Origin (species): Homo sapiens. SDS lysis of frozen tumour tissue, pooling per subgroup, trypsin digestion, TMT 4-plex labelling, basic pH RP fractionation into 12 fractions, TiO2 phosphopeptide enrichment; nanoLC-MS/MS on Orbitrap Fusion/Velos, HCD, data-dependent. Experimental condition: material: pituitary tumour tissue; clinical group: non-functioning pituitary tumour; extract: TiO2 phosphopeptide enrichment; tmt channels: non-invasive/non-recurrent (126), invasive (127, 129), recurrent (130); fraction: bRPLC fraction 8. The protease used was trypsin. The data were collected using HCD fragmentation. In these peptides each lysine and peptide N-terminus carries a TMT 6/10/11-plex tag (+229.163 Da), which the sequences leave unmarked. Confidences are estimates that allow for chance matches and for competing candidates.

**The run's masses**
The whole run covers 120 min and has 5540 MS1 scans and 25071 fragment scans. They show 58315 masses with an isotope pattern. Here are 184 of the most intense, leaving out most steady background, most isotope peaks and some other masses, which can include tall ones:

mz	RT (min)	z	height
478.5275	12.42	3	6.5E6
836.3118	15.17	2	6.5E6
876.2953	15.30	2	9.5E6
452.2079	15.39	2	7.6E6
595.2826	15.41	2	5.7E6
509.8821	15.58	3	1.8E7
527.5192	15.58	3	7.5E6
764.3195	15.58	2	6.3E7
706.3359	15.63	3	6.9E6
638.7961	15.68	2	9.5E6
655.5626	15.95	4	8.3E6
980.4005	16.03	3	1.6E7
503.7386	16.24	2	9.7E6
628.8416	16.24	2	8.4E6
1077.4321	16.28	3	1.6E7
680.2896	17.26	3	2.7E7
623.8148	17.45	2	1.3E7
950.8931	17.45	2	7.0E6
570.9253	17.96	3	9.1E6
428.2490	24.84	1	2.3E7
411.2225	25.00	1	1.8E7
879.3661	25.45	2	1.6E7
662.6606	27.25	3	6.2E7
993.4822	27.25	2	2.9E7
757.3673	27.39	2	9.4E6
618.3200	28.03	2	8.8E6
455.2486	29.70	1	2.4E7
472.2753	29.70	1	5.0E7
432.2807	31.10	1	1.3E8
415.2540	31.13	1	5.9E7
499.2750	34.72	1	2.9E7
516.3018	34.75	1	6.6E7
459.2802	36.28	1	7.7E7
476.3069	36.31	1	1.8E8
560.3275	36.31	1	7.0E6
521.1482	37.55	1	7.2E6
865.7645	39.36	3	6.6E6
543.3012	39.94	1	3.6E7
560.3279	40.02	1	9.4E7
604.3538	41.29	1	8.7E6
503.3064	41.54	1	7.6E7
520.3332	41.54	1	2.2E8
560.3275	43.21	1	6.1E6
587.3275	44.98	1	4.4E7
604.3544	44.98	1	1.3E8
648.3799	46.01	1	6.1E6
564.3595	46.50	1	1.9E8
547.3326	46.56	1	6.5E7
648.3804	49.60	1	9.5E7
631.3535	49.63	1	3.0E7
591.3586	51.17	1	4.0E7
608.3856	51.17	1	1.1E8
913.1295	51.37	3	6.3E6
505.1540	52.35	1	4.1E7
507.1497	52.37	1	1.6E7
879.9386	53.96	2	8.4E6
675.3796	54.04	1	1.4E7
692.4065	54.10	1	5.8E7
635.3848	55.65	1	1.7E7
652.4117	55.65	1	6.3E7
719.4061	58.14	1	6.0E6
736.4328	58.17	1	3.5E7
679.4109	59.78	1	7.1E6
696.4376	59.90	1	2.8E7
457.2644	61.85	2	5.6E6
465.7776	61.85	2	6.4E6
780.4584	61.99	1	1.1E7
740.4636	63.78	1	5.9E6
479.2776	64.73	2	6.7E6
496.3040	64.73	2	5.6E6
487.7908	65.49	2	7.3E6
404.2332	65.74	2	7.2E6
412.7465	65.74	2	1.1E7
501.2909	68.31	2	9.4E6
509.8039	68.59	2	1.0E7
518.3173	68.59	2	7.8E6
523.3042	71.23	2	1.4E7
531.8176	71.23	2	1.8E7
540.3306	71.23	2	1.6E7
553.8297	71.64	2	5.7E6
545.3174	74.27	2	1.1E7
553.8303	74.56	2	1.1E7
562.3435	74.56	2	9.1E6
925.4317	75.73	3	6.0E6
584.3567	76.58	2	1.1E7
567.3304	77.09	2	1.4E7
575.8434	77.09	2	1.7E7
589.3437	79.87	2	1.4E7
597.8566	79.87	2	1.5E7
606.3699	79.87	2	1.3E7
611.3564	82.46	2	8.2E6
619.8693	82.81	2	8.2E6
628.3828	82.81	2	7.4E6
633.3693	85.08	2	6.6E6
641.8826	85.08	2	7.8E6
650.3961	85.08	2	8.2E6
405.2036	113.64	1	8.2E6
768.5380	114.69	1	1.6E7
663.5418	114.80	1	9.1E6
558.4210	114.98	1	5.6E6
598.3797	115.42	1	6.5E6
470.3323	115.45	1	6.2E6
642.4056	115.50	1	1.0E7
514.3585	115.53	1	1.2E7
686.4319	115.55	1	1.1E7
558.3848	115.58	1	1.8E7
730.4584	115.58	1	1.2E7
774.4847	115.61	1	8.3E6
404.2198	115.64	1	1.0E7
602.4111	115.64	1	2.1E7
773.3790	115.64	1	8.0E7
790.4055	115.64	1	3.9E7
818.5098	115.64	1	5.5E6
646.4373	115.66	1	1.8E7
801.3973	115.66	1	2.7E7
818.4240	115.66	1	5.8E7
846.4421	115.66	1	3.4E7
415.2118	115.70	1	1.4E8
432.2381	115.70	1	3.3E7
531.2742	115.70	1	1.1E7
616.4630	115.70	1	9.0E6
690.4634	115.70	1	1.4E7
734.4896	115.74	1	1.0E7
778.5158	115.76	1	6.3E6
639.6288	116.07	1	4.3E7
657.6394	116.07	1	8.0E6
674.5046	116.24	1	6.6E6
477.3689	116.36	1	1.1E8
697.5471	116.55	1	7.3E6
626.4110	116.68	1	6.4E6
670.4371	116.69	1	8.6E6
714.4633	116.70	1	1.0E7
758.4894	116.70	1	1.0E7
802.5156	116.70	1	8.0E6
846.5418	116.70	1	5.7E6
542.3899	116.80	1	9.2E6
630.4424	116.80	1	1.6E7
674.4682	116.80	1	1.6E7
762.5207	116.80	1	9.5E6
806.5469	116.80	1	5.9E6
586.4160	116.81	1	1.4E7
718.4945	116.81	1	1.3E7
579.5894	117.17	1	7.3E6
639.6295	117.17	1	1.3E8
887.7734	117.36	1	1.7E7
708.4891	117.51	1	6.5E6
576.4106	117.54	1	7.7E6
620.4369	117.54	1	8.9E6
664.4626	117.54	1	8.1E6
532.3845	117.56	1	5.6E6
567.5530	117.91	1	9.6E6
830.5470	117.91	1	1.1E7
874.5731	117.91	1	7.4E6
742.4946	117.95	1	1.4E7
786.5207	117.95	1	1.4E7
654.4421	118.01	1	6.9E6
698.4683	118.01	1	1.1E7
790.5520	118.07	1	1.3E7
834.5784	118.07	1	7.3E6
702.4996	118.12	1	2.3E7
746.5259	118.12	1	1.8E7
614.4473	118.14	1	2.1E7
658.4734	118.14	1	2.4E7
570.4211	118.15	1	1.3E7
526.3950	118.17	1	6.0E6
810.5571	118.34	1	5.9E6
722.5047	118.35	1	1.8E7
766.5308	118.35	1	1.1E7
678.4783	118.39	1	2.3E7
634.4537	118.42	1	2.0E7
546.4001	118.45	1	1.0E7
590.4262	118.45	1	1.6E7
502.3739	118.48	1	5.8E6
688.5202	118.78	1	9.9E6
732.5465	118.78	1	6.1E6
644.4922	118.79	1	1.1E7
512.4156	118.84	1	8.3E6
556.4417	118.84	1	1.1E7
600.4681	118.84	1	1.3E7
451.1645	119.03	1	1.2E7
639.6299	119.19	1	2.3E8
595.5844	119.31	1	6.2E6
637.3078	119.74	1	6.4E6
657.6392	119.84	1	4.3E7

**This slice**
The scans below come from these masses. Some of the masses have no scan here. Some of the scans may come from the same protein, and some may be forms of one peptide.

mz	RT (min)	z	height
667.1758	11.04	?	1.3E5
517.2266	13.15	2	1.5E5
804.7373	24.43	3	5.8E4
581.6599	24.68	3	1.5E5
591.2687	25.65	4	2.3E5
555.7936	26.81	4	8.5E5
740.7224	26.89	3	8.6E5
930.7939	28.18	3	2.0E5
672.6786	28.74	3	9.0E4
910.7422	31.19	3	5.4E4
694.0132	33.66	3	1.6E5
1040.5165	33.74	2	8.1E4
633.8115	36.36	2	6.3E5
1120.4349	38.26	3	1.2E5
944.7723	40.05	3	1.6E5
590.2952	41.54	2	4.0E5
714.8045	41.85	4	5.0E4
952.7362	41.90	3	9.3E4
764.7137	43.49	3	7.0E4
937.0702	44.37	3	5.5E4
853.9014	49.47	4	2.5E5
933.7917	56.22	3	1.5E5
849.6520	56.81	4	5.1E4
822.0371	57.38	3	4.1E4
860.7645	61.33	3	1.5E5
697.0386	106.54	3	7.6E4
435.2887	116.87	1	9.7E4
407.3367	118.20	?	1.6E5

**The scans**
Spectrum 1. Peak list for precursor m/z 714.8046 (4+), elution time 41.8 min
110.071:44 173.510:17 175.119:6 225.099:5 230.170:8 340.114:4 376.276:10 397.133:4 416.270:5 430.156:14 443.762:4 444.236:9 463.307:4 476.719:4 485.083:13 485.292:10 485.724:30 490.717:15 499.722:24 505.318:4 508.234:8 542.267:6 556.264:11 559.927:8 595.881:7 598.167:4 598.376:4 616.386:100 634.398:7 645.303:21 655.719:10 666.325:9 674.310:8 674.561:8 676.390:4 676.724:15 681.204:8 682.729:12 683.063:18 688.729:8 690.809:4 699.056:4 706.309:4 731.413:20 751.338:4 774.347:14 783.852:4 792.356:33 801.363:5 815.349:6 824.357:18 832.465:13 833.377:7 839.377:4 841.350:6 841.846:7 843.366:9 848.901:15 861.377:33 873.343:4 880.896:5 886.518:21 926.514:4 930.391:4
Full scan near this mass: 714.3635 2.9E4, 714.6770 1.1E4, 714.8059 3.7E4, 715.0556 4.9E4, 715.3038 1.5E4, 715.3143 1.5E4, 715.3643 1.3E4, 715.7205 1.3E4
Ranked matches:
  ENGDESHLPERDS[+79.9663]LSEEDWM[+15.9949]R | toss-up, 55%
  ENGDESHLPERDSLS[+79.9663]EEDWM[+15.9949]R | long shot, 35%
Fragment annotation for the first candidate: [(110.071, "H immonium"), (175.119, "y1"), (230.170, "tag ion"), (444.236, "y3-CH4SO"), (490.717, "b7-H2O++"), (499.722, "b7++"), (508.234, "y3"), (556.264, "b8++"), (645.303, "b4"), (774.347, "b5"), (824.357, "y13-H3PO4++"), (833.377, "a6"), (841.350, "y13-CH4SO++"), (841.846, "y13-CH4SO++ iso1"), (843.366, "b6-H2O"), (861.377, "b6"), (873.343, "y13++"), (880.896, "y14-H3PO4++")]

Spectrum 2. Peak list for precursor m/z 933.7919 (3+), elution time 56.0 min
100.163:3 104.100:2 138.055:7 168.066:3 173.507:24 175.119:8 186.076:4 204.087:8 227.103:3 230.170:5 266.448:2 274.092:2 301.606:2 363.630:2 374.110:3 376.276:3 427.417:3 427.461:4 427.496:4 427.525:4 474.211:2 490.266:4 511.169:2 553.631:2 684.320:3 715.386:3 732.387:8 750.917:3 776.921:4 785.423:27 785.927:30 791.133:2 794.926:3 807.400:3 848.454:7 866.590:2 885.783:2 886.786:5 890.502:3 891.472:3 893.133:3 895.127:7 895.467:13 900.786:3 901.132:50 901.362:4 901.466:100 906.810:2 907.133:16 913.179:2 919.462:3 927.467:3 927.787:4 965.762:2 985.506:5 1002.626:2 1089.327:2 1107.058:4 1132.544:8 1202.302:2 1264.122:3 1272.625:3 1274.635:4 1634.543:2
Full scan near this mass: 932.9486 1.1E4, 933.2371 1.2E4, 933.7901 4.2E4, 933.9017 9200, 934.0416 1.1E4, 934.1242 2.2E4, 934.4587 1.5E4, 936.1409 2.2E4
Ranked matches:
  STSTLEIQPSRAS[+79.9663]PTSDIESVER | very likely, 90%
Fragment annotation: [(175.119, "y1"), (230.170, "tag ion"), (490.266, "y4"), (732.387, "y6"), (750.917, "b12++"), (785.423, "b13-H3PO4++"), (785.927, "b13-H3PO4++ iso1"), (848.454, "b6"), (901.132, "prec-H3PO4+++"), (901.466, "prec-H3PO4+++ iso1"), (927.467, "y17-H3PO4++"), (927.787, "prec-H2O+++"), (985.506, "b17-H3PO4++"), (1132.544, "y10")]

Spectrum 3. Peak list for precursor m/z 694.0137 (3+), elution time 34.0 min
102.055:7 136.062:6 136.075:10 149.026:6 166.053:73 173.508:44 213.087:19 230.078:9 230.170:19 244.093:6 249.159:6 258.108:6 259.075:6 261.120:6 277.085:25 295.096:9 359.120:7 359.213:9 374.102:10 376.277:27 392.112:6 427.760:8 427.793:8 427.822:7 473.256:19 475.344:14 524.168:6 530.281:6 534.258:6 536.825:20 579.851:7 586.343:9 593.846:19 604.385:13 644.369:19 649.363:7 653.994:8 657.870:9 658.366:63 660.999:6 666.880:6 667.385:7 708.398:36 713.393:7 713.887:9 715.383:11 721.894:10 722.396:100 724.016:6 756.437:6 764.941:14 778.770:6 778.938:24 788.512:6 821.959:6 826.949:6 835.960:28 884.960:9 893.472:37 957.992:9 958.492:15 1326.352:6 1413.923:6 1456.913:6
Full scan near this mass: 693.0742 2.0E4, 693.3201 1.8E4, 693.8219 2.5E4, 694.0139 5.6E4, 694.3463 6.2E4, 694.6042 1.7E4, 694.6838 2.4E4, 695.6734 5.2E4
Ranked matches:
  ENIEKNEQINDEM[+15.9949] | near certain, 99%
Fragment annotation: [(102.055, "E immonium"), (166.053, "y1"), (230.078, "ND internal"), (230.170, "tag ion"), (244.093, "NE internal"), (258.108, "EQ internal"), (277.085, "y2-H2O"), (295.096, "y2"), (359.120, "NDE internal"), (359.213, "b1"), (392.112, "y3-H2O"), (473.256, "b2"), (524.168, "y4"), (536.825, "b5++"), (586.343, "b3"), (593.846, "b6++"), (649.363, "b7-H2O++"), (658.366, "b7++"), (713.393, "b8-H2O++"), (713.887, "b8-NH3++"), (715.383, "b4"), (722.396, "b8++"), (778.938, "b9++"), (826.949, "b10-H2O++"), (835.960, "b10++"), (884.960, "b11-NH3++"), (893.472, "b11++"), (957.992, "b12++"), (958.492, "b12++ iso1")]

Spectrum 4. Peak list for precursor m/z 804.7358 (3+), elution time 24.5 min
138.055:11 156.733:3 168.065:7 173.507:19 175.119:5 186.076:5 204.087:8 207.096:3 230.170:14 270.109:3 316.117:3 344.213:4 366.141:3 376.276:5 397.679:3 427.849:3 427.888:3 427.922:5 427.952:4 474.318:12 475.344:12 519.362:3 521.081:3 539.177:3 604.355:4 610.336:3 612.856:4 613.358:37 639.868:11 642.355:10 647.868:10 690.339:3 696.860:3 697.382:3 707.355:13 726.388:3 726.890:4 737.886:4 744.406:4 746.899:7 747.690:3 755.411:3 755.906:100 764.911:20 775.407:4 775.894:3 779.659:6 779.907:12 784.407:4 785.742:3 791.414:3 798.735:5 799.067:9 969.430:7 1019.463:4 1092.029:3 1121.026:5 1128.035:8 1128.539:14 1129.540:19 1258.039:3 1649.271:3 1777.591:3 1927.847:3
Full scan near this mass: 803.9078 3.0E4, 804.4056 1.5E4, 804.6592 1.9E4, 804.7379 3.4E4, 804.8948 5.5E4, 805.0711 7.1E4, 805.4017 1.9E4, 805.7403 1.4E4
Ranked matches:
  NSQEDSEDSEDKDVK | likely, 75%
Fragment annotation: [(230.170, "tag ion"), (344.213, "b1"), (376.276, "y1"), (474.318, "y4++"), (475.344, "y2"), (639.868, "y7++"), (690.339, "y14+++"), (697.382, "y8++"), (798.735, "prec-H2O+++"), (799.067, "prec-NH3+++"), (969.430, "b13++")]

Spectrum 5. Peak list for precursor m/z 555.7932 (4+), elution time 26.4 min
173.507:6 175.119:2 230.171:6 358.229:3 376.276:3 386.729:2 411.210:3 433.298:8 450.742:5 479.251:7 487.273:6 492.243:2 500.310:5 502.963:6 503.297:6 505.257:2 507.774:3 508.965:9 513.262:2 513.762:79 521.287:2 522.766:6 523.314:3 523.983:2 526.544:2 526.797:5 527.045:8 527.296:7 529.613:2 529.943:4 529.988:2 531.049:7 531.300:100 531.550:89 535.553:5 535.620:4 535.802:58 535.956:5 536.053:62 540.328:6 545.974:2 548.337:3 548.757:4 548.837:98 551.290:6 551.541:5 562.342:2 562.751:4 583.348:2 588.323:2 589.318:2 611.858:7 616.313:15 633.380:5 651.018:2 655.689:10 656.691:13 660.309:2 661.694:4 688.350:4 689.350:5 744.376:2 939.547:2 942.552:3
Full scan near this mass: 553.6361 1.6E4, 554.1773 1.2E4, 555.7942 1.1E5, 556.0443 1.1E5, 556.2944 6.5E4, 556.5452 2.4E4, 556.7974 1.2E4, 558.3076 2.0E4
Ranked matches:
  QEEQRGS[+79.9663]PPLRAEGK | near certain, 99%
Fragment annotation: [(230.171, "tag ion"), (358.229, "b1"), (376.276, "y1"), (386.729, "y5-NH3++"), (433.298, "y2"), (450.742, "b5++"), (479.251, "b6++"), (487.273, "b2"), (500.310, "y7++"), (513.762, "b7-H3PO4++"), (531.300, "prec-H3PO4++++"), (531.550, "prec-H3PO4++++ iso1"), (535.620, "y12+++"), (535.956, "y12+++ iso1"), (540.328, "y8-NH3++"), (548.837, "y8++"), (551.290, "prec-H2O++++"), (551.541, "prec-NH3++++"), (562.342, "y3"), (562.751, "b7++"), (583.348, "y9-H3PO4++"), (588.323, "a3"), (611.858, "y10-H3PO4++"), (616.313, "b3"), (633.380, "y4"), (744.376, "b4")]

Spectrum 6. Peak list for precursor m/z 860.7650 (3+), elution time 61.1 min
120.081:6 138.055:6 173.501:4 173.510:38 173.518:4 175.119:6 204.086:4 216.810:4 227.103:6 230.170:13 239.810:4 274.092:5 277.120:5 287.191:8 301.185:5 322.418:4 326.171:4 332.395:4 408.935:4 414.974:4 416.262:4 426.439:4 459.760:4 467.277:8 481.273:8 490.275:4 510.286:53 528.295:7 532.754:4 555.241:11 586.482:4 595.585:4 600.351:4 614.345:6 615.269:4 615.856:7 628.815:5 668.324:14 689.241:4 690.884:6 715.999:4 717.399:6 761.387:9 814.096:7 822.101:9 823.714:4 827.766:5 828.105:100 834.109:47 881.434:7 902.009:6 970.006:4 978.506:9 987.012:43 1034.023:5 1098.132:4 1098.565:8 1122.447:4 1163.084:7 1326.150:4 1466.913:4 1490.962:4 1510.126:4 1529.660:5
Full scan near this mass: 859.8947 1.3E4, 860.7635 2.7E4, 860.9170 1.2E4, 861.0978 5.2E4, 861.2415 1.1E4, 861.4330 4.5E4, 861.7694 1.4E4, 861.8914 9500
Ranked matches:
  GPGS[+79.9663]PPRTPPAPGPPSFEEQLR | likely, 80%
  GPGSPPRT[+79.9663]PPAPGPPSFEEQLR | long shot, 10%
Fragment annotation for the first candidate: [(120.081, "F immonium"), (175.119, "y1"), (230.170, "tag ion"), (277.120, "FE internal"), (287.191, "b1"), (416.262, "y3"), (481.273, "b8-H3PO4++"), (510.286, "b4-H3PO4"), (628.815, "y11++"), (690.884, "b13-H3PO4++"), (761.387, "y14++"), (828.105, "prec-H3PO4+++"), (978.506, "y18-NH3++"), (987.012, "y18++"), (1034.023, "b19-H3PO4++"), (1098.565, "y21-H3PO4++")]

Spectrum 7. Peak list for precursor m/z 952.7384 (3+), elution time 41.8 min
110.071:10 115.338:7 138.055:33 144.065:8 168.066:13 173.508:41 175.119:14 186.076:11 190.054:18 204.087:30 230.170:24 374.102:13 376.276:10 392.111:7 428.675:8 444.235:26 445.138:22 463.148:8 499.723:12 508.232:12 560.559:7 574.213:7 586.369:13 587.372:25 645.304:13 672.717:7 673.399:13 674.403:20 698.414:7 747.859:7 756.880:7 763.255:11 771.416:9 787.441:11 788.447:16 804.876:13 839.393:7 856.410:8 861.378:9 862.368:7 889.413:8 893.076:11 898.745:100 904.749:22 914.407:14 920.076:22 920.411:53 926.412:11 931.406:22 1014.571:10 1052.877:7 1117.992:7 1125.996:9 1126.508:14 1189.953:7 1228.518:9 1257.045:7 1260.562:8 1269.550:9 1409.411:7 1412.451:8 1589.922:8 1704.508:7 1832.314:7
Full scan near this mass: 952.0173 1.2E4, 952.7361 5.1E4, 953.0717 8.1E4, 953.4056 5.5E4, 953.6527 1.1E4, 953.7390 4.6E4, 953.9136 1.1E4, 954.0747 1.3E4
Ranked matches:
  ENGDESHLPERDS[+79.9663]LSEEDWM[+15.9949]R | likely, 75%
  ENGDESHLPERDSLS[+79.9663]EEDWM[+15.9949]R | long shot, 10%
Fragment annotation for the first candidate: [(110.071, "H immonium"), (175.119, "y1"), (230.170, "tag ion"), (444.235, "y3-CH4SO"), (499.723, "b7++"), (508.232, "y3"), (645.304, "b4"), (804.876, "b12++"), (839.393, "b13-H3PO4++"), (861.378, "b6"), (920.076, "prec-H3PO4+++"), (920.411, "prec-H3PO4+++ iso1"), (931.406, "prec-CH4SO+++"), (1125.996, "b18-H3PO4++")]

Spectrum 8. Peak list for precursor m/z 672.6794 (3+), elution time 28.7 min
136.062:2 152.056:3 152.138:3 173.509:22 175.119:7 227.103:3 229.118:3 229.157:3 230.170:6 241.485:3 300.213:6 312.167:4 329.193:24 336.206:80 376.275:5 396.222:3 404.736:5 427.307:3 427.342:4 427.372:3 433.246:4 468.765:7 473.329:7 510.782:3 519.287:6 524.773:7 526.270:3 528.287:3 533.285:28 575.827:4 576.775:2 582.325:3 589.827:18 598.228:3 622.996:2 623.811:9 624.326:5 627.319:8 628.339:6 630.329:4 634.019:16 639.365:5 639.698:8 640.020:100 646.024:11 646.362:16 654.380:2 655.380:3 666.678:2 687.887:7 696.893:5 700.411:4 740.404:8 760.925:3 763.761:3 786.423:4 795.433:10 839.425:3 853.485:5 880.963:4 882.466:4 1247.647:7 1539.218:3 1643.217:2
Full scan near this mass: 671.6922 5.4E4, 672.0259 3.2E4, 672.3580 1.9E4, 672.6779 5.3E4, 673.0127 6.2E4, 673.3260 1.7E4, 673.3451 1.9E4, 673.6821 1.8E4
Ranked matches:
  ARVDHGAEIITQS[+79.9663]PGR | near certain, 99%
Fragment annotation: [(175.119, "y1"), (229.157, "b2++"), (230.170, "tag ion"), (312.167, "y3-NH3"), (329.193, "y3"), (336.206, "b4++"), (396.222, "b5-NH3++"), (404.736, "b5++"), (433.246, "b6++"), (468.765, "b7++"), (524.773, "b8-NH3++"), (526.270, "y5-H3PO4"), (533.285, "b8++"), (589.827, "b9++"), (624.326, "y12-H3PO4++"), (627.319, "y6-H3PO4"), (640.020, "prec-H3PO4+++"), (654.380, "b4-NH3"), (666.678, "prec-H2O+++"), (687.887, "b11-H2O++"), (696.893, "b11++"), (740.404, "y7-H3PO4"), (760.925, "b12++"), (795.433, "b13-H3PO4++"), (853.485, "y8-H3PO4"), (1247.647, "y12-H3PO4")]

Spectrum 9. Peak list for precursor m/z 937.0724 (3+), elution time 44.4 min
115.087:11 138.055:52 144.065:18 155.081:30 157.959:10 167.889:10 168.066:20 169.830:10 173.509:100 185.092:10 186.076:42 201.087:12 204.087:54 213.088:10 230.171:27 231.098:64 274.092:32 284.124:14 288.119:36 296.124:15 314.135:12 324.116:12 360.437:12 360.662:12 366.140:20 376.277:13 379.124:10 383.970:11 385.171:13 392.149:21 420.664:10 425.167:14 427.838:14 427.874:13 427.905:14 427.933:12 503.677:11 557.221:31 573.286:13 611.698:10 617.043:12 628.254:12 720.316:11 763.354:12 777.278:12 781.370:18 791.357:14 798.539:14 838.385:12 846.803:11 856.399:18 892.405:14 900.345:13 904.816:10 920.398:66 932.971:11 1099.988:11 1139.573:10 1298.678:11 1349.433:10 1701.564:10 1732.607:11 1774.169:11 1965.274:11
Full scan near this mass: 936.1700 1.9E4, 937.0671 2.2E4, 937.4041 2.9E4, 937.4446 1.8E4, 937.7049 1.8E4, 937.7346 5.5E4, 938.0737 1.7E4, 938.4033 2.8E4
Ranked matches:
  GGGGDM[+15.9949]AEPSEAGDAPPDDGPPGELGPD | very likely, 90%
Fragment annotation: [(213.088, "y2-H2O"), (230.171, "tag ion"), (231.098, "y2"), (284.124, "DAP internal"), (288.119, "y3"), (296.124, "EPS-H2O internal"), (314.135, "EPS internal"), (385.171, "AEPS internal"), (425.167, "PPDD internal"), (557.221, "PSEAGD internal"), (573.286, "b5"), (720.316, "b6"), (763.354, "y8-H2O"), (781.370, "y8"), (791.357, "b7"), (838.385, "y9"), (856.399, "b8-CH4SO"), (892.405, "a8"), (920.398, "b8")]

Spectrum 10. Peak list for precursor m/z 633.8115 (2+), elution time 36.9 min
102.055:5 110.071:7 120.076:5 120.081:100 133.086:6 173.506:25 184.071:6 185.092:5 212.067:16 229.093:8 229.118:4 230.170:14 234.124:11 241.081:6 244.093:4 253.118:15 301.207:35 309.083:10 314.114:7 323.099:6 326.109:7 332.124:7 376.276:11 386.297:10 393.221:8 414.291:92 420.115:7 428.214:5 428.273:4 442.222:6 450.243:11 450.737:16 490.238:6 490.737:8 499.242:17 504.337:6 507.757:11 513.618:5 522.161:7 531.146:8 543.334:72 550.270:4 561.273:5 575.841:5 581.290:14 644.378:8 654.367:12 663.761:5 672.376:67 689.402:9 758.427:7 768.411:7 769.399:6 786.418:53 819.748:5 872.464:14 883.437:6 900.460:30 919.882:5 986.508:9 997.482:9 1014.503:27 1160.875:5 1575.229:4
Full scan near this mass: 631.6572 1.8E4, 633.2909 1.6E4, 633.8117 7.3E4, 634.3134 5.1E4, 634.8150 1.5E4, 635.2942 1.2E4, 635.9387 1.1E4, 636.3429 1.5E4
Ranked matches:
  ALEENNNFS | toss-up, 50%
  AIEENNNFS | toss-up, 50%
Fragment annotation for the first candidate: [(102.055, "E immonium"), (120.081, "F immonium"), (229.093, "NN internal"), (230.170, "tag ion"), (244.093, "EN internal"), (253.118, "y2"), (301.207, "b1"), (386.297, "a2"), (414.291, "b2"), (543.334, "b3"), (644.378, "a4"), (654.367, "b4-H2O"), (672.376, "b4"), (758.427, "a5"), (768.411, "b5-H2O"), (769.399, "b5-NH3"), (786.418, "b5"), (872.464, "a6"), (883.437, "b6-NH3"), (900.460, "b6"), (986.508, "a7"), (997.482, "b7-NH3"), (1014.503, "b7")]

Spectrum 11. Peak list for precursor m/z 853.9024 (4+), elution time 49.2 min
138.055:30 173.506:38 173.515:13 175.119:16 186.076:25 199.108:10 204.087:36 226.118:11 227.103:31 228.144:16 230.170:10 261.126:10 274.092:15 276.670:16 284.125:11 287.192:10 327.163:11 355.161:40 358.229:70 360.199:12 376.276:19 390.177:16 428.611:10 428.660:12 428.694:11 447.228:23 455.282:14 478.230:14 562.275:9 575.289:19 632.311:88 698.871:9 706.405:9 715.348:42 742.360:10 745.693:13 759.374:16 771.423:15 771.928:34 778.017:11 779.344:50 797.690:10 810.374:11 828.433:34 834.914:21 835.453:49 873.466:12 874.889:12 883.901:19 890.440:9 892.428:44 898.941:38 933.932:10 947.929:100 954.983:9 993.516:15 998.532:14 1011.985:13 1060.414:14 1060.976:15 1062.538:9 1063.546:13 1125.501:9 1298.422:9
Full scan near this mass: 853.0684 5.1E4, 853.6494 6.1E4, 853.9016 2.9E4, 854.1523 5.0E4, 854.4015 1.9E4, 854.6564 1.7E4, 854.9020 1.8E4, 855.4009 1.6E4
Ranked matches:
  GAPPPGEPGLS[+79.9663]HSGSEQPEQTGLLM[+15.9949]GGASGGAR as its M+1 isotope | toss-up, 60%
  GAPPPGEPGLSHS[+79.9663]GSEQPEQTGLLM[+15.9949]GGASGGAR as its M+1 isotope | long shot, 25%
  GAPPPGEPGLSHSGS[+79.9663]EQPEQTGLLM[+15.9949]GGASGGAR as its M+1 isotope | long shot, 15%
Fragment annotation for the first candidate: [(175.119, "y1"), (199.108, "EP-CO internal"), (226.118, "QP internal"), (227.103, "EP internal"), (228.144, "y2-H2O"), (230.170, "tag ion"), (261.126, "LM[+15.9949] internal"), (284.125, "PGE internal"), (287.192, "b1"), (355.161, "EQP internal"), (358.229, "b2"), (360.199, "y4"), (390.177, "y9++"), (447.228, "y5"), (455.282, "b3"), (478.230, "PPPGE internal"), (575.289, "y7"), (632.311, "y8"), (706.405, "b6"), (715.348, "y9-CH4SO"), (759.374, "y16++"), (779.344, "y9"), (810.374, "b15-H2O++"), (828.433, "y10-CH4SO"), (834.914, "b16-H3PO4++"), (835.453, "b7"), (874.889, "b16-H2O++"), (883.901, "b16++"), (892.428, "y10"), (898.941, "b17-H3PO4++"), (947.929, "b17++"), (998.532, "y12-CH4SO"), (1011.985, "b19-H3PO4++"), (1060.976, "b19++"), (1062.538, "y12"), (1063.546, "y12 iso1")]

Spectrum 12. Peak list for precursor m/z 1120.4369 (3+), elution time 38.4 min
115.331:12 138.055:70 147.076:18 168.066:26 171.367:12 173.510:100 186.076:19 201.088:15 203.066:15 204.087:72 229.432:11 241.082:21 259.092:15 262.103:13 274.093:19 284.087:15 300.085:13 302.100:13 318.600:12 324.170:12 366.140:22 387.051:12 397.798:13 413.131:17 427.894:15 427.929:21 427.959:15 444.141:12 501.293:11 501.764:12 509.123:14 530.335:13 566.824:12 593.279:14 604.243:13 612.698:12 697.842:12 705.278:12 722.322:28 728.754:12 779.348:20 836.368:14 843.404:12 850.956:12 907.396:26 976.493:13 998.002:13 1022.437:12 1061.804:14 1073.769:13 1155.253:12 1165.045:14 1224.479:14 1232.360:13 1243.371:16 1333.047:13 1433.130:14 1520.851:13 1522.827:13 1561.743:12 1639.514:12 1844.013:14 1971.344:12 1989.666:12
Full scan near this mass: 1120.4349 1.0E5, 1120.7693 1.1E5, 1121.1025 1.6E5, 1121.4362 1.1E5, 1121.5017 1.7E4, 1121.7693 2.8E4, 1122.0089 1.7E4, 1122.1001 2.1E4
Ranked matches:
  M[+15.9949]ESEGGADDSAEEGDLLDDDDNEDRGDDQ | very likely, 90%
Fragment annotation: [(147.076, "y1"), (262.103, "y2"), (593.279, "b3"), (705.278, "y6"), (722.322, "b4"), (779.348, "b5"), (836.368, "b6"), (843.404, "b7-CH4SO"), (907.396, "b7"), (1022.437, "b8"), (1224.479, "b10")]

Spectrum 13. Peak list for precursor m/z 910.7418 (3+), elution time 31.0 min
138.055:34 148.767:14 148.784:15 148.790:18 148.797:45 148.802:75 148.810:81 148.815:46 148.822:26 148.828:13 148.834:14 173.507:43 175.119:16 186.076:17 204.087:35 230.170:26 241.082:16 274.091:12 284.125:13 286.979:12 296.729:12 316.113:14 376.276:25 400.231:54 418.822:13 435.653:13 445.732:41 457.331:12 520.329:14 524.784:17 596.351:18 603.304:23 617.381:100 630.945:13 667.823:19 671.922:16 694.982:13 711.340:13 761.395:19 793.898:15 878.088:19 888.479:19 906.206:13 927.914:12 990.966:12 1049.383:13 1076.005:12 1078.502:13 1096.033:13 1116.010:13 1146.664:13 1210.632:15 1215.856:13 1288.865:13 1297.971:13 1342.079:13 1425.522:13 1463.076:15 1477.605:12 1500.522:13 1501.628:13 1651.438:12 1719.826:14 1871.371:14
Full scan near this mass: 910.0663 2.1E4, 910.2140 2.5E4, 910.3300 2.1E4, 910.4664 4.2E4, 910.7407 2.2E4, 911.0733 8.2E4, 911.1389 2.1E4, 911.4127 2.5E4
Ranked matches:
  REPYDSVEESSESENS[+79.9663]PVPQR | likely, 75%
  REPYDSVEESSES[+79.9663]ENSPVPQR | long shot, 15%
Fragment annotation for the first candidate: [(175.119, "y1"), (230.170, "tag ion"), (400.231, "y3"), (445.732, "b5++"), (596.351, "y5"), (603.304, "b8++"), (667.823, "b9++"), (711.340, "b10++"), (878.088, "prec-H3PO4+++")]

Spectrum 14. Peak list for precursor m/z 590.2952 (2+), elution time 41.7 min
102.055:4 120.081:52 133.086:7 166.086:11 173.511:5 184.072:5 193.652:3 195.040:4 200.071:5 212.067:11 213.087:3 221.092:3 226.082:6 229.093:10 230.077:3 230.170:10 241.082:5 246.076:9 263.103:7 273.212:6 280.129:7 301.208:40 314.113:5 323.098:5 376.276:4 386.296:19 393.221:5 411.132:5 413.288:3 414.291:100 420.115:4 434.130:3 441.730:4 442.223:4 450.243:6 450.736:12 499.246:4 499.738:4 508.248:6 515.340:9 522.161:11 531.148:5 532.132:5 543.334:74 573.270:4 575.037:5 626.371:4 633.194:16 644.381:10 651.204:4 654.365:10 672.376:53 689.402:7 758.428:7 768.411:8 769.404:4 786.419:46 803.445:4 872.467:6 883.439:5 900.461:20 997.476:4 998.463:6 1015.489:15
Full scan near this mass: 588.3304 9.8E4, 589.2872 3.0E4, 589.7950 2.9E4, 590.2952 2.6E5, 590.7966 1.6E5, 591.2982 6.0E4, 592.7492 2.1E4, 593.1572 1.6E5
Ranked matches:
  ALEENNNF | toss-up, 50%
  AIEENNNF | toss-up, 50%
Fragment annotation for the first candidate: [(102.055, "E immonium"), (120.081, "F immonium"), (166.086, "y1"), (229.093, "NN internal"), (230.170, "tag ion"), (263.103, "y2-NH3"), (273.212, "a1"), (280.129, "y2"), (301.208, "b1"), (386.296, "a2"), (414.291, "b2"), (515.340, "a3"), (543.334, "b3"), (644.381, "a4"), (654.365, "b4-H2O"), (672.376, "b4"), (758.428, "a5"), (768.411, "b5-H2O"), (786.419, "b5"), (872.467, "a6"), (883.439, "b6-NH3"), (900.461, "b6"), (997.476, "b7-NH3")]

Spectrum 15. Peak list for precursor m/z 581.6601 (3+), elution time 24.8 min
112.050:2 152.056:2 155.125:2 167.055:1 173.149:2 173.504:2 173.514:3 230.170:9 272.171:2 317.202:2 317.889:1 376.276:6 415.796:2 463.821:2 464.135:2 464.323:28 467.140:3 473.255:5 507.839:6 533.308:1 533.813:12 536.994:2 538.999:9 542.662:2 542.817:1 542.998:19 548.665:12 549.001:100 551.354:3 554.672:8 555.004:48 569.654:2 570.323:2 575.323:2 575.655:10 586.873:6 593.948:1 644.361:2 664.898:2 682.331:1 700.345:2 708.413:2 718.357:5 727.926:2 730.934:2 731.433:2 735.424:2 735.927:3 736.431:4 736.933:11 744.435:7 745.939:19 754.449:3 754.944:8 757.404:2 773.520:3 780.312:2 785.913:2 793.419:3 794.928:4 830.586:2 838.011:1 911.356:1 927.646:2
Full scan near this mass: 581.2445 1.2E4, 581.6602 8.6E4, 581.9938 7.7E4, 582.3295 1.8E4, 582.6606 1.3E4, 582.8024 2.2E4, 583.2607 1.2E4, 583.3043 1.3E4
Ranked matches:
  SSS[+79.9663]ASSPPKK | toss-up, 55%
  SS[+79.9663]SASSPPKK | toss-up, 40%
Fragment annotation for the first candidate: [(230.170, "tag ion"), (317.202, "b1"), (376.276, "y1"), (415.796, "y3++"), (464.323, "y4++"), (473.255, "b3-H3PO4"), (507.839, "y5++"), (549.001, "prec-H3PO4+++"), (551.354, "y6++"), (575.655, "prec-H2O+++"), (586.873, "y7++"), (664.898, "y9-H3PO4++"), (718.357, "b6-H3PO4"), (830.586, "y3"), (927.646, "y4")]

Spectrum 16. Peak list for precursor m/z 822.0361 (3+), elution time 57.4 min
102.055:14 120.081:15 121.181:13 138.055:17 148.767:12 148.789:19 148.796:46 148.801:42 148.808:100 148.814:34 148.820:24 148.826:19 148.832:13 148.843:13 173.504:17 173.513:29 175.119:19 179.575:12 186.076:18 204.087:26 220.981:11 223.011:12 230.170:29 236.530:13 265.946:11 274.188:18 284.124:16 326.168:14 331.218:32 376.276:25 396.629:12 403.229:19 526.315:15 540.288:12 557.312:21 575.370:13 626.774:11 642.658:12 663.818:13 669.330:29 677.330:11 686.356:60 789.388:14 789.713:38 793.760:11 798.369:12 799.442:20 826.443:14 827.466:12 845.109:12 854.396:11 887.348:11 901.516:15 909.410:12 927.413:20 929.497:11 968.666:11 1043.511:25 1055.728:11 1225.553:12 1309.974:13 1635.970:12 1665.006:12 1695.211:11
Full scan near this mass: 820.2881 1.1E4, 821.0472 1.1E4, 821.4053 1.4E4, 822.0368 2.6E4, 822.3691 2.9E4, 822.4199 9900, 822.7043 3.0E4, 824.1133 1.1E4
Ranked matches:
  TPEELEDVS[+79.9663]DLEEEHEVR | near certain, 99%
Fragment annotation: [(102.055, "E immonium"), (175.119, "y1"), (230.170, "tag ion"), (274.188, "y2"), (326.168, "y5-H2O++"), (331.218, "b1"), (403.229, "y3"), (540.288, "y4"), (557.312, "b3"), (669.330, "y5"), (686.356, "b4"), (789.388, "prec-H3PO4+++"), (798.369, "y6"), (799.442, "b5"), (909.410, "y7-H2O"), (927.413, "y7"), (1043.511, "b7")]

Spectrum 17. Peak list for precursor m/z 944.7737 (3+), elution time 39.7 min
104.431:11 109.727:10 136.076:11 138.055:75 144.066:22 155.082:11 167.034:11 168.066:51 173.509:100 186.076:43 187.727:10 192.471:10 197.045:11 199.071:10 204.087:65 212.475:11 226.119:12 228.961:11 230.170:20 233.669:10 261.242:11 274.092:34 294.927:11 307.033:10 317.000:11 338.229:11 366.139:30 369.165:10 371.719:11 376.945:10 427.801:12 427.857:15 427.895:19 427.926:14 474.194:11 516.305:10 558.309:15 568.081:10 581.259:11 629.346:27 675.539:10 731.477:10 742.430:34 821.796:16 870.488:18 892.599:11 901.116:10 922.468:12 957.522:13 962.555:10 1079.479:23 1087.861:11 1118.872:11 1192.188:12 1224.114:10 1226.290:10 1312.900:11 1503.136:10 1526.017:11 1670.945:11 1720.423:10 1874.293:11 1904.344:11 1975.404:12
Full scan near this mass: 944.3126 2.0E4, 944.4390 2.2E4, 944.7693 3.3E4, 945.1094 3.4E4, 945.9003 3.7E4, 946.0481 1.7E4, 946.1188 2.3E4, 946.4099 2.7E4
Ranked matches:
  RQPMPSPSEGSLSSGGMDQ[+0.9840]GSDAPAR | toss-up, 45%
Fragment annotation: [(230.170, "tag ion"), (371.719, "b4++"), (742.430, "b4")]

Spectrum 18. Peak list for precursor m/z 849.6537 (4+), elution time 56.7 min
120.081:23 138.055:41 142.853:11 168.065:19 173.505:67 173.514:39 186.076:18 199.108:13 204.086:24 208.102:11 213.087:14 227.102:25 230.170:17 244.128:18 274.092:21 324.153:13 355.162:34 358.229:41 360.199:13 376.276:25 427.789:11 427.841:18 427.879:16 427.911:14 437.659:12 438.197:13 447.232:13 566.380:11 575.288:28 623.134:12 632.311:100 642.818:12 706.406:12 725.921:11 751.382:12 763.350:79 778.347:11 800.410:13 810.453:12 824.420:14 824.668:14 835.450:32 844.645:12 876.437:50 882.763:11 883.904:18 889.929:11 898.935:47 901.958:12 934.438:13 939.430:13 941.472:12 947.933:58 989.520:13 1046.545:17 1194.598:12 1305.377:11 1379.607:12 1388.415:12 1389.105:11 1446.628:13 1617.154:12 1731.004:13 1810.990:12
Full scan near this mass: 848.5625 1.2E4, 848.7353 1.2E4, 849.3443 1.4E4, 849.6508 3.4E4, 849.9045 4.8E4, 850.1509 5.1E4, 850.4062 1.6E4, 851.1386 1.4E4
Ranked matches:
  GAPPPGEPGLS[+79.9663]HSGSEQPEQTGLLMGGASGGAR | toss-up, 55%
  GAPPPGEPGLSHS[+79.9663]GSEQPEQTGLLMGGASGGAR | long shot, 20%
  GAPPPGEPGLSHSGS[+79.9663]EQPEQTGLLMGGASGGAR | long shot, 15%
Fragment annotation for the first candidate: [(199.108, "EP-CO internal"), (227.102, "EP internal"), (230.170, "tag ion"), (355.162, "EQP internal"), (358.229, "b2"), (360.199, "y4"), (438.197, "PGEPG internal"), (447.232, "y5"), (575.288, "y7"), (632.311, "y8"), (706.406, "b6"), (751.382, "y16++"), (763.350, "y9"), (835.450, "b7"), (876.437, "y10"), (883.904, "b16++"), (898.935, "b17-H3PO4++"), (939.430, "b17-NH3++"), (947.933, "b17++"), (989.520, "b9"), (1046.545, "y12")]

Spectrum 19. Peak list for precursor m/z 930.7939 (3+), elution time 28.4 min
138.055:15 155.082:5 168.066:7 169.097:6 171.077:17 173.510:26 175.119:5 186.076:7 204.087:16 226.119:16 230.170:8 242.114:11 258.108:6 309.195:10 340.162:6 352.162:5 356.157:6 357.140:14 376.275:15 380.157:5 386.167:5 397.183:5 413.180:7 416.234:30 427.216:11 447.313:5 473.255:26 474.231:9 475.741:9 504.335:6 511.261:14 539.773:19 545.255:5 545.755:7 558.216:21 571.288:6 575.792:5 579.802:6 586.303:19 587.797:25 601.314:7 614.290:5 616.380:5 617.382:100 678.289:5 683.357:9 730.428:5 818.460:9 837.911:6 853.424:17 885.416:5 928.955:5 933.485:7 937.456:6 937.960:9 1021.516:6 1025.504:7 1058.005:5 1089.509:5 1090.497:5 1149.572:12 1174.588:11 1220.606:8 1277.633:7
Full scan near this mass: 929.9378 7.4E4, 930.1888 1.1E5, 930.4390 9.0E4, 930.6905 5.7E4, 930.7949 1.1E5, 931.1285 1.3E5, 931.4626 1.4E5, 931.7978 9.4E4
Ranked matches:
  M[+15.9949]MLLSEAGAAEKTS[+79.9663]GGGDGARAR | toss-up, 40%
  M[+15.9949]MLLSEAGAAEKT[+79.9663]SGGGDGARAR | long shot, 15%
  MM[+15.9949]LLSEAGAAEKT[+79.9663]SGGGDGARAR | long shot, 5%
Fragment annotation for the first candidate: [(175.119, "y1"), (885.416, "y16++"), (1021.516, "b7"), (1149.572, "b9"), (1220.606, "b10")]

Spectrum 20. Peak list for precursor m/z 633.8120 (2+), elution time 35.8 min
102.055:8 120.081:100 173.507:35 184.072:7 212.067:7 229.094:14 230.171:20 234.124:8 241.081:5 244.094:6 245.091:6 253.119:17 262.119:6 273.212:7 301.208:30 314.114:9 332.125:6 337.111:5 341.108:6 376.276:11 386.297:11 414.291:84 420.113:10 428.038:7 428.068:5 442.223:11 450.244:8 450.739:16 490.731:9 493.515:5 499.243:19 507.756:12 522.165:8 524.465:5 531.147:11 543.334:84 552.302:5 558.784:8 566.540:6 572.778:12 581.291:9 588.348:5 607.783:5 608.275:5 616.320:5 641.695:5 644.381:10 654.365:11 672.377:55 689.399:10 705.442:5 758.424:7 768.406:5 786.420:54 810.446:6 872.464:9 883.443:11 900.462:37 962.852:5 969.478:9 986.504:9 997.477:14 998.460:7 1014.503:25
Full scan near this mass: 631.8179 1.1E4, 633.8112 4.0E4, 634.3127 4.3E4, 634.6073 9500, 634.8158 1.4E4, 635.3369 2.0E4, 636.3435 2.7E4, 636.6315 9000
Ranked matches:
  ALEENNNFS | toss-up, 50%
  AIEENNNFS | toss-up, 50%
Fragment annotation for the first candidate: [(102.055, "E immonium"), (120.081, "F immonium"), (229.094, "NN internal"), (230.171, "tag ion"), (234.124, "NF-CO internal"), (244.094, "EN internal"), (253.119, "y2"), (262.119, "NF internal"), (273.212, "a1"), (301.208, "b1"), (386.297, "a2"), (414.291, "b2"), (543.334, "b3"), (644.381, "a4"), (654.365, "b4-H2O"), (672.377, "b4"), (758.424, "a5"), (768.406, "b5-H2O"), (786.420, "b5"), (872.464, "a6"), (883.443, "b6-NH3"), (900.462, "b6"), (986.504, "a7"), (997.477, "b7-NH3"), (1014.503, "b7")]

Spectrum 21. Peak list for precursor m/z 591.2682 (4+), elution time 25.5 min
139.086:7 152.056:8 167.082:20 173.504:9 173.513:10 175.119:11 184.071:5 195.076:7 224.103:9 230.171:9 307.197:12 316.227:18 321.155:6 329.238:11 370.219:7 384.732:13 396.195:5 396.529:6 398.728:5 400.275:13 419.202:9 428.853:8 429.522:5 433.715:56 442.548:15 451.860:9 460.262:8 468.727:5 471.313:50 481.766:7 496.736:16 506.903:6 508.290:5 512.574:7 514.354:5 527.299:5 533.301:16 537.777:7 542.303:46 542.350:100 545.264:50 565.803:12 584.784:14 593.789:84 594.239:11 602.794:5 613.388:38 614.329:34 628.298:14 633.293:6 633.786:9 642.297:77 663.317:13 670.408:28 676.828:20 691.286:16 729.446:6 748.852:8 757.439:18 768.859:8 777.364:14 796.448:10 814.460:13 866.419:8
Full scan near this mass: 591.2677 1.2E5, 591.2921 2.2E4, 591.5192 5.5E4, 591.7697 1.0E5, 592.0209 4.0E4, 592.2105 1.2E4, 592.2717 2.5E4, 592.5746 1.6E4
Ranked matches:
  VAAAAGSGPS[+79.9663]PPGS[+79.9663]PGHDRER | near certain, 98%
Fragment annotation: [(175.119, "y1"), (230.171, "tag ion"), (329.238, "b1"), (400.275, "b2"), (428.853, "y11+++"), (433.715, "y7++"), (460.262, "y3"), (471.313, "b3"), (496.736, "y9-H3PO4++"), (514.354, "a4"), (542.350, "b4"), (545.264, "y10-H3PO4++"), (593.789, "y11-H3PO4++"), (613.388, "b5"), (670.408, "b6"), (729.446, "a7"), (757.439, "b7"), (796.448, "b8-H2O"), (814.460, "b8"), (866.419, "y7")]

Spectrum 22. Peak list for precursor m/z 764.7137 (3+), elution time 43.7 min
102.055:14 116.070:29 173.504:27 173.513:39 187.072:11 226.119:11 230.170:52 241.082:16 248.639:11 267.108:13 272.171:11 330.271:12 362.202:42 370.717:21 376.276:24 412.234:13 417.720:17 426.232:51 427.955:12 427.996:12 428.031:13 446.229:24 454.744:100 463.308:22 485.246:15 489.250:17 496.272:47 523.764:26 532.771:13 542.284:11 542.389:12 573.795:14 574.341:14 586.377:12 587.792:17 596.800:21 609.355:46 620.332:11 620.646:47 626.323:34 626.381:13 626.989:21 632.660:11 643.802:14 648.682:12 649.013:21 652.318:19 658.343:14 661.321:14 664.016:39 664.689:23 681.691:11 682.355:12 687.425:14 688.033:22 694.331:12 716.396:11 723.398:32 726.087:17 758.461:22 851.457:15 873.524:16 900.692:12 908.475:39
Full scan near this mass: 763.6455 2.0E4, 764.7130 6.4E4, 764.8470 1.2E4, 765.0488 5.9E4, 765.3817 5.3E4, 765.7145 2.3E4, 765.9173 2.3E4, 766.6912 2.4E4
Ranked matches:
  EHLNQGS[+79.9663]SQETDKLAP | likely, 65%
  EHLNQGSS[+79.9663]QETDKLAP | long shot, 35%
Fragment annotation for the first candidate: [(102.055, "E immonium"), (116.070, "y1"), (230.170, "tag ion"), (248.639, "b2++"), (362.202, "b4++"), (417.720, "b5-NH3++"), (426.232, "b5++"), (446.229, "b6-NH3++"), (454.744, "b6++"), (489.250, "b7-H3PO4++"), (496.272, "b2"), (532.771, "b8-H3PO4++"), (542.389, "KLA internal"), (574.341, "TDK internal"), (586.377, "DKL internal"), (596.800, "b9-H3PO4++"), (609.355, "b3"), (661.321, "b10-H3PO4++"), (687.425, "TDKL internal"), (723.398, "b4"), (851.457, "b5"), (873.524, "y6"), (908.475, "b6")]

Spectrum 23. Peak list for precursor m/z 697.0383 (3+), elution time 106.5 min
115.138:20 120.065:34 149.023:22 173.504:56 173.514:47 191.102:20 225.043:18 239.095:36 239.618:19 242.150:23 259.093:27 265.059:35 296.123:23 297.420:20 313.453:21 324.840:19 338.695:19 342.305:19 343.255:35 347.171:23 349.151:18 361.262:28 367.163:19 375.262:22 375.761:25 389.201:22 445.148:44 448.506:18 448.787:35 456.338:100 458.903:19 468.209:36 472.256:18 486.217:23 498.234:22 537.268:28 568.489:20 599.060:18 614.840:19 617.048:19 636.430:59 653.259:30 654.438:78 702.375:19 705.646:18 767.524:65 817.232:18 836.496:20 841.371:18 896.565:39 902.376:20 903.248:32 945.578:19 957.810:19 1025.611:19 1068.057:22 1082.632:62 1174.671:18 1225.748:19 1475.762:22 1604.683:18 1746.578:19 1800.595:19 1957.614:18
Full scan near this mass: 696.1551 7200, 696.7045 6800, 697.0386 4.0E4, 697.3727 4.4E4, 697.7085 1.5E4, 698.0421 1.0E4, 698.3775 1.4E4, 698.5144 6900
Ranked matches:
  IIPTLEEGLQLPS[+79.9663]PTAT | near certain, 98%
Fragment annotation: [(120.065, "y1"), (191.102, "y2"), (343.255, "b1"), (389.201, "y4"), (456.338, "b2"), (636.430, "b4-H2O"), (653.259, "y6"), (654.438, "b4"), (767.524, "b5"), (896.565, "b6"), (1025.611, "b7"), (1082.632, "b8")]

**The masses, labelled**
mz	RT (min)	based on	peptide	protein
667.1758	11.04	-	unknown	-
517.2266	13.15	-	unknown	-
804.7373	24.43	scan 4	NSQEDSEDSEDKDVK (uncertain)	NUCKS1, if the peptide is right
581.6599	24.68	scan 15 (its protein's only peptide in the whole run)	SSS[+79.9663]ASSPPKK (site uncertain)	MECP2 (rests on one peptide)
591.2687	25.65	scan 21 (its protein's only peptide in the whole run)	VAAAAGSGPS[+79.9663]PPGS[+79.9663]PGHDRER	PI4K2A (rests on one peptide)
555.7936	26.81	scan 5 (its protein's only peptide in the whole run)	QEEQRGS[+79.9663]PPLRAEGK	GDAP1 (rests on one peptide)
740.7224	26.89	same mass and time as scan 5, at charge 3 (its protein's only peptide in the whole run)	QEEQRGS[+79.9663]PPLRAEGK	GDAP1 (rests on one peptide)
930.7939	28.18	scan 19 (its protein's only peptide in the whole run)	M[+15.9949]MLLSEAGAAEKTS[+79.9663]GGGDGARAR (only a guess)	TCFL5, if the peptide is right (rests on one peptide)
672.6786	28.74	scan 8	ARVDHGAEIITQS[+79.9663]PGR	MAP2
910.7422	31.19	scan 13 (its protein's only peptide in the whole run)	REPYDSVEESSESENS[+79.9663]PVPQR (site uncertain)	PCLO (rests on one peptide)
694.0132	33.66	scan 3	ENIEKNEQINDEM[+15.9949]	SCG2
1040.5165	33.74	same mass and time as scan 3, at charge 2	ENIEKNEQINDEM[+15.9949]	SCG2
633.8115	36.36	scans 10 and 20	ALEENNNFS (I or L uncertain)	STMN3 (or a close relative)
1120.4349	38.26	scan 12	M[+15.9949]ESEGGADDSAEEGDLLDDDDNEDRGDDQ	HNRNPC
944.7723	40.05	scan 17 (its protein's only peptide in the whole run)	RQPMPSPSEGSLSSGGMDQ[+0.9840]GSDAPAR (only a guess)	CDC42BPA, if the peptide is right (rests on one peptide)
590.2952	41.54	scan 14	ALEENNNF (I or L uncertain)	STMN3 (or a close relative)
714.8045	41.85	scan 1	ENGDESHLPERDS[+79.9663]LSEEDWM[+15.9949]R (site uncertain)	SCG2
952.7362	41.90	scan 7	ENGDESHLPERDS[+79.9663]LSEEDWM[+15.9949]R (site uncertain)	SCG2
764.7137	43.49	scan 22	EHLNQGS[+79.9663]SQETDKLAP (site uncertain)	SCG2
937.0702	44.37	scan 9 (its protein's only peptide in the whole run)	GGGGDM[+15.9949]AEPSEAGDAPPDDGPPGELGPD	SNRNP70 (rests on one peptide)
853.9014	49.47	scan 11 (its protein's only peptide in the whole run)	GAPPPGEPGLS[+79.9663]HSGSEQPEQTGLLM[+15.9949]GGASGGAR as its M+1 isotope (site uncertain)	BCAM (rests on one peptide)
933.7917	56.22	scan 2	STSTLEIQPSRAS[+79.9663]PTSDIESVER	DCAF5
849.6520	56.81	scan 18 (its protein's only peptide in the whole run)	GAPPPGEPGLS[+79.9663]HSGSEQPEQTGLLMGGASGGAR (site uncertain)	BCAM (rests on one peptide)
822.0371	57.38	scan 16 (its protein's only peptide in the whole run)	TPEELEDVS[+79.9663]DLEEEHEVR	CTNNA3 (rests on one peptide)
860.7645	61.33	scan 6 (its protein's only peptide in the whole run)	GPGS[+79.9663]PPRTPPAPGPPSFEEQLR (site uncertain)	ANKRD13D (rests on one peptide)
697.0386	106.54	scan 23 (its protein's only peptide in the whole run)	IIPTLEEGLQLPS[+79.9663]PTAT	HNRNPK (rests on one peptide)
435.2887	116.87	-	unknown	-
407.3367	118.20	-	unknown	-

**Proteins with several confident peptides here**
- Scans 1, 3, 7 and 22: 3 peptides of Secretogranin-2 (SCG2, P13521). These scans cover residues 92-112, 270-282 and 549-564 of its 617 residues.
- Scans 10, 14 and 20: 2 peptides of Stathmin-3 (STMN3, Q9NZ72). These scans cover residues 121-129 of its 180 residues. Each could also come from a close relative.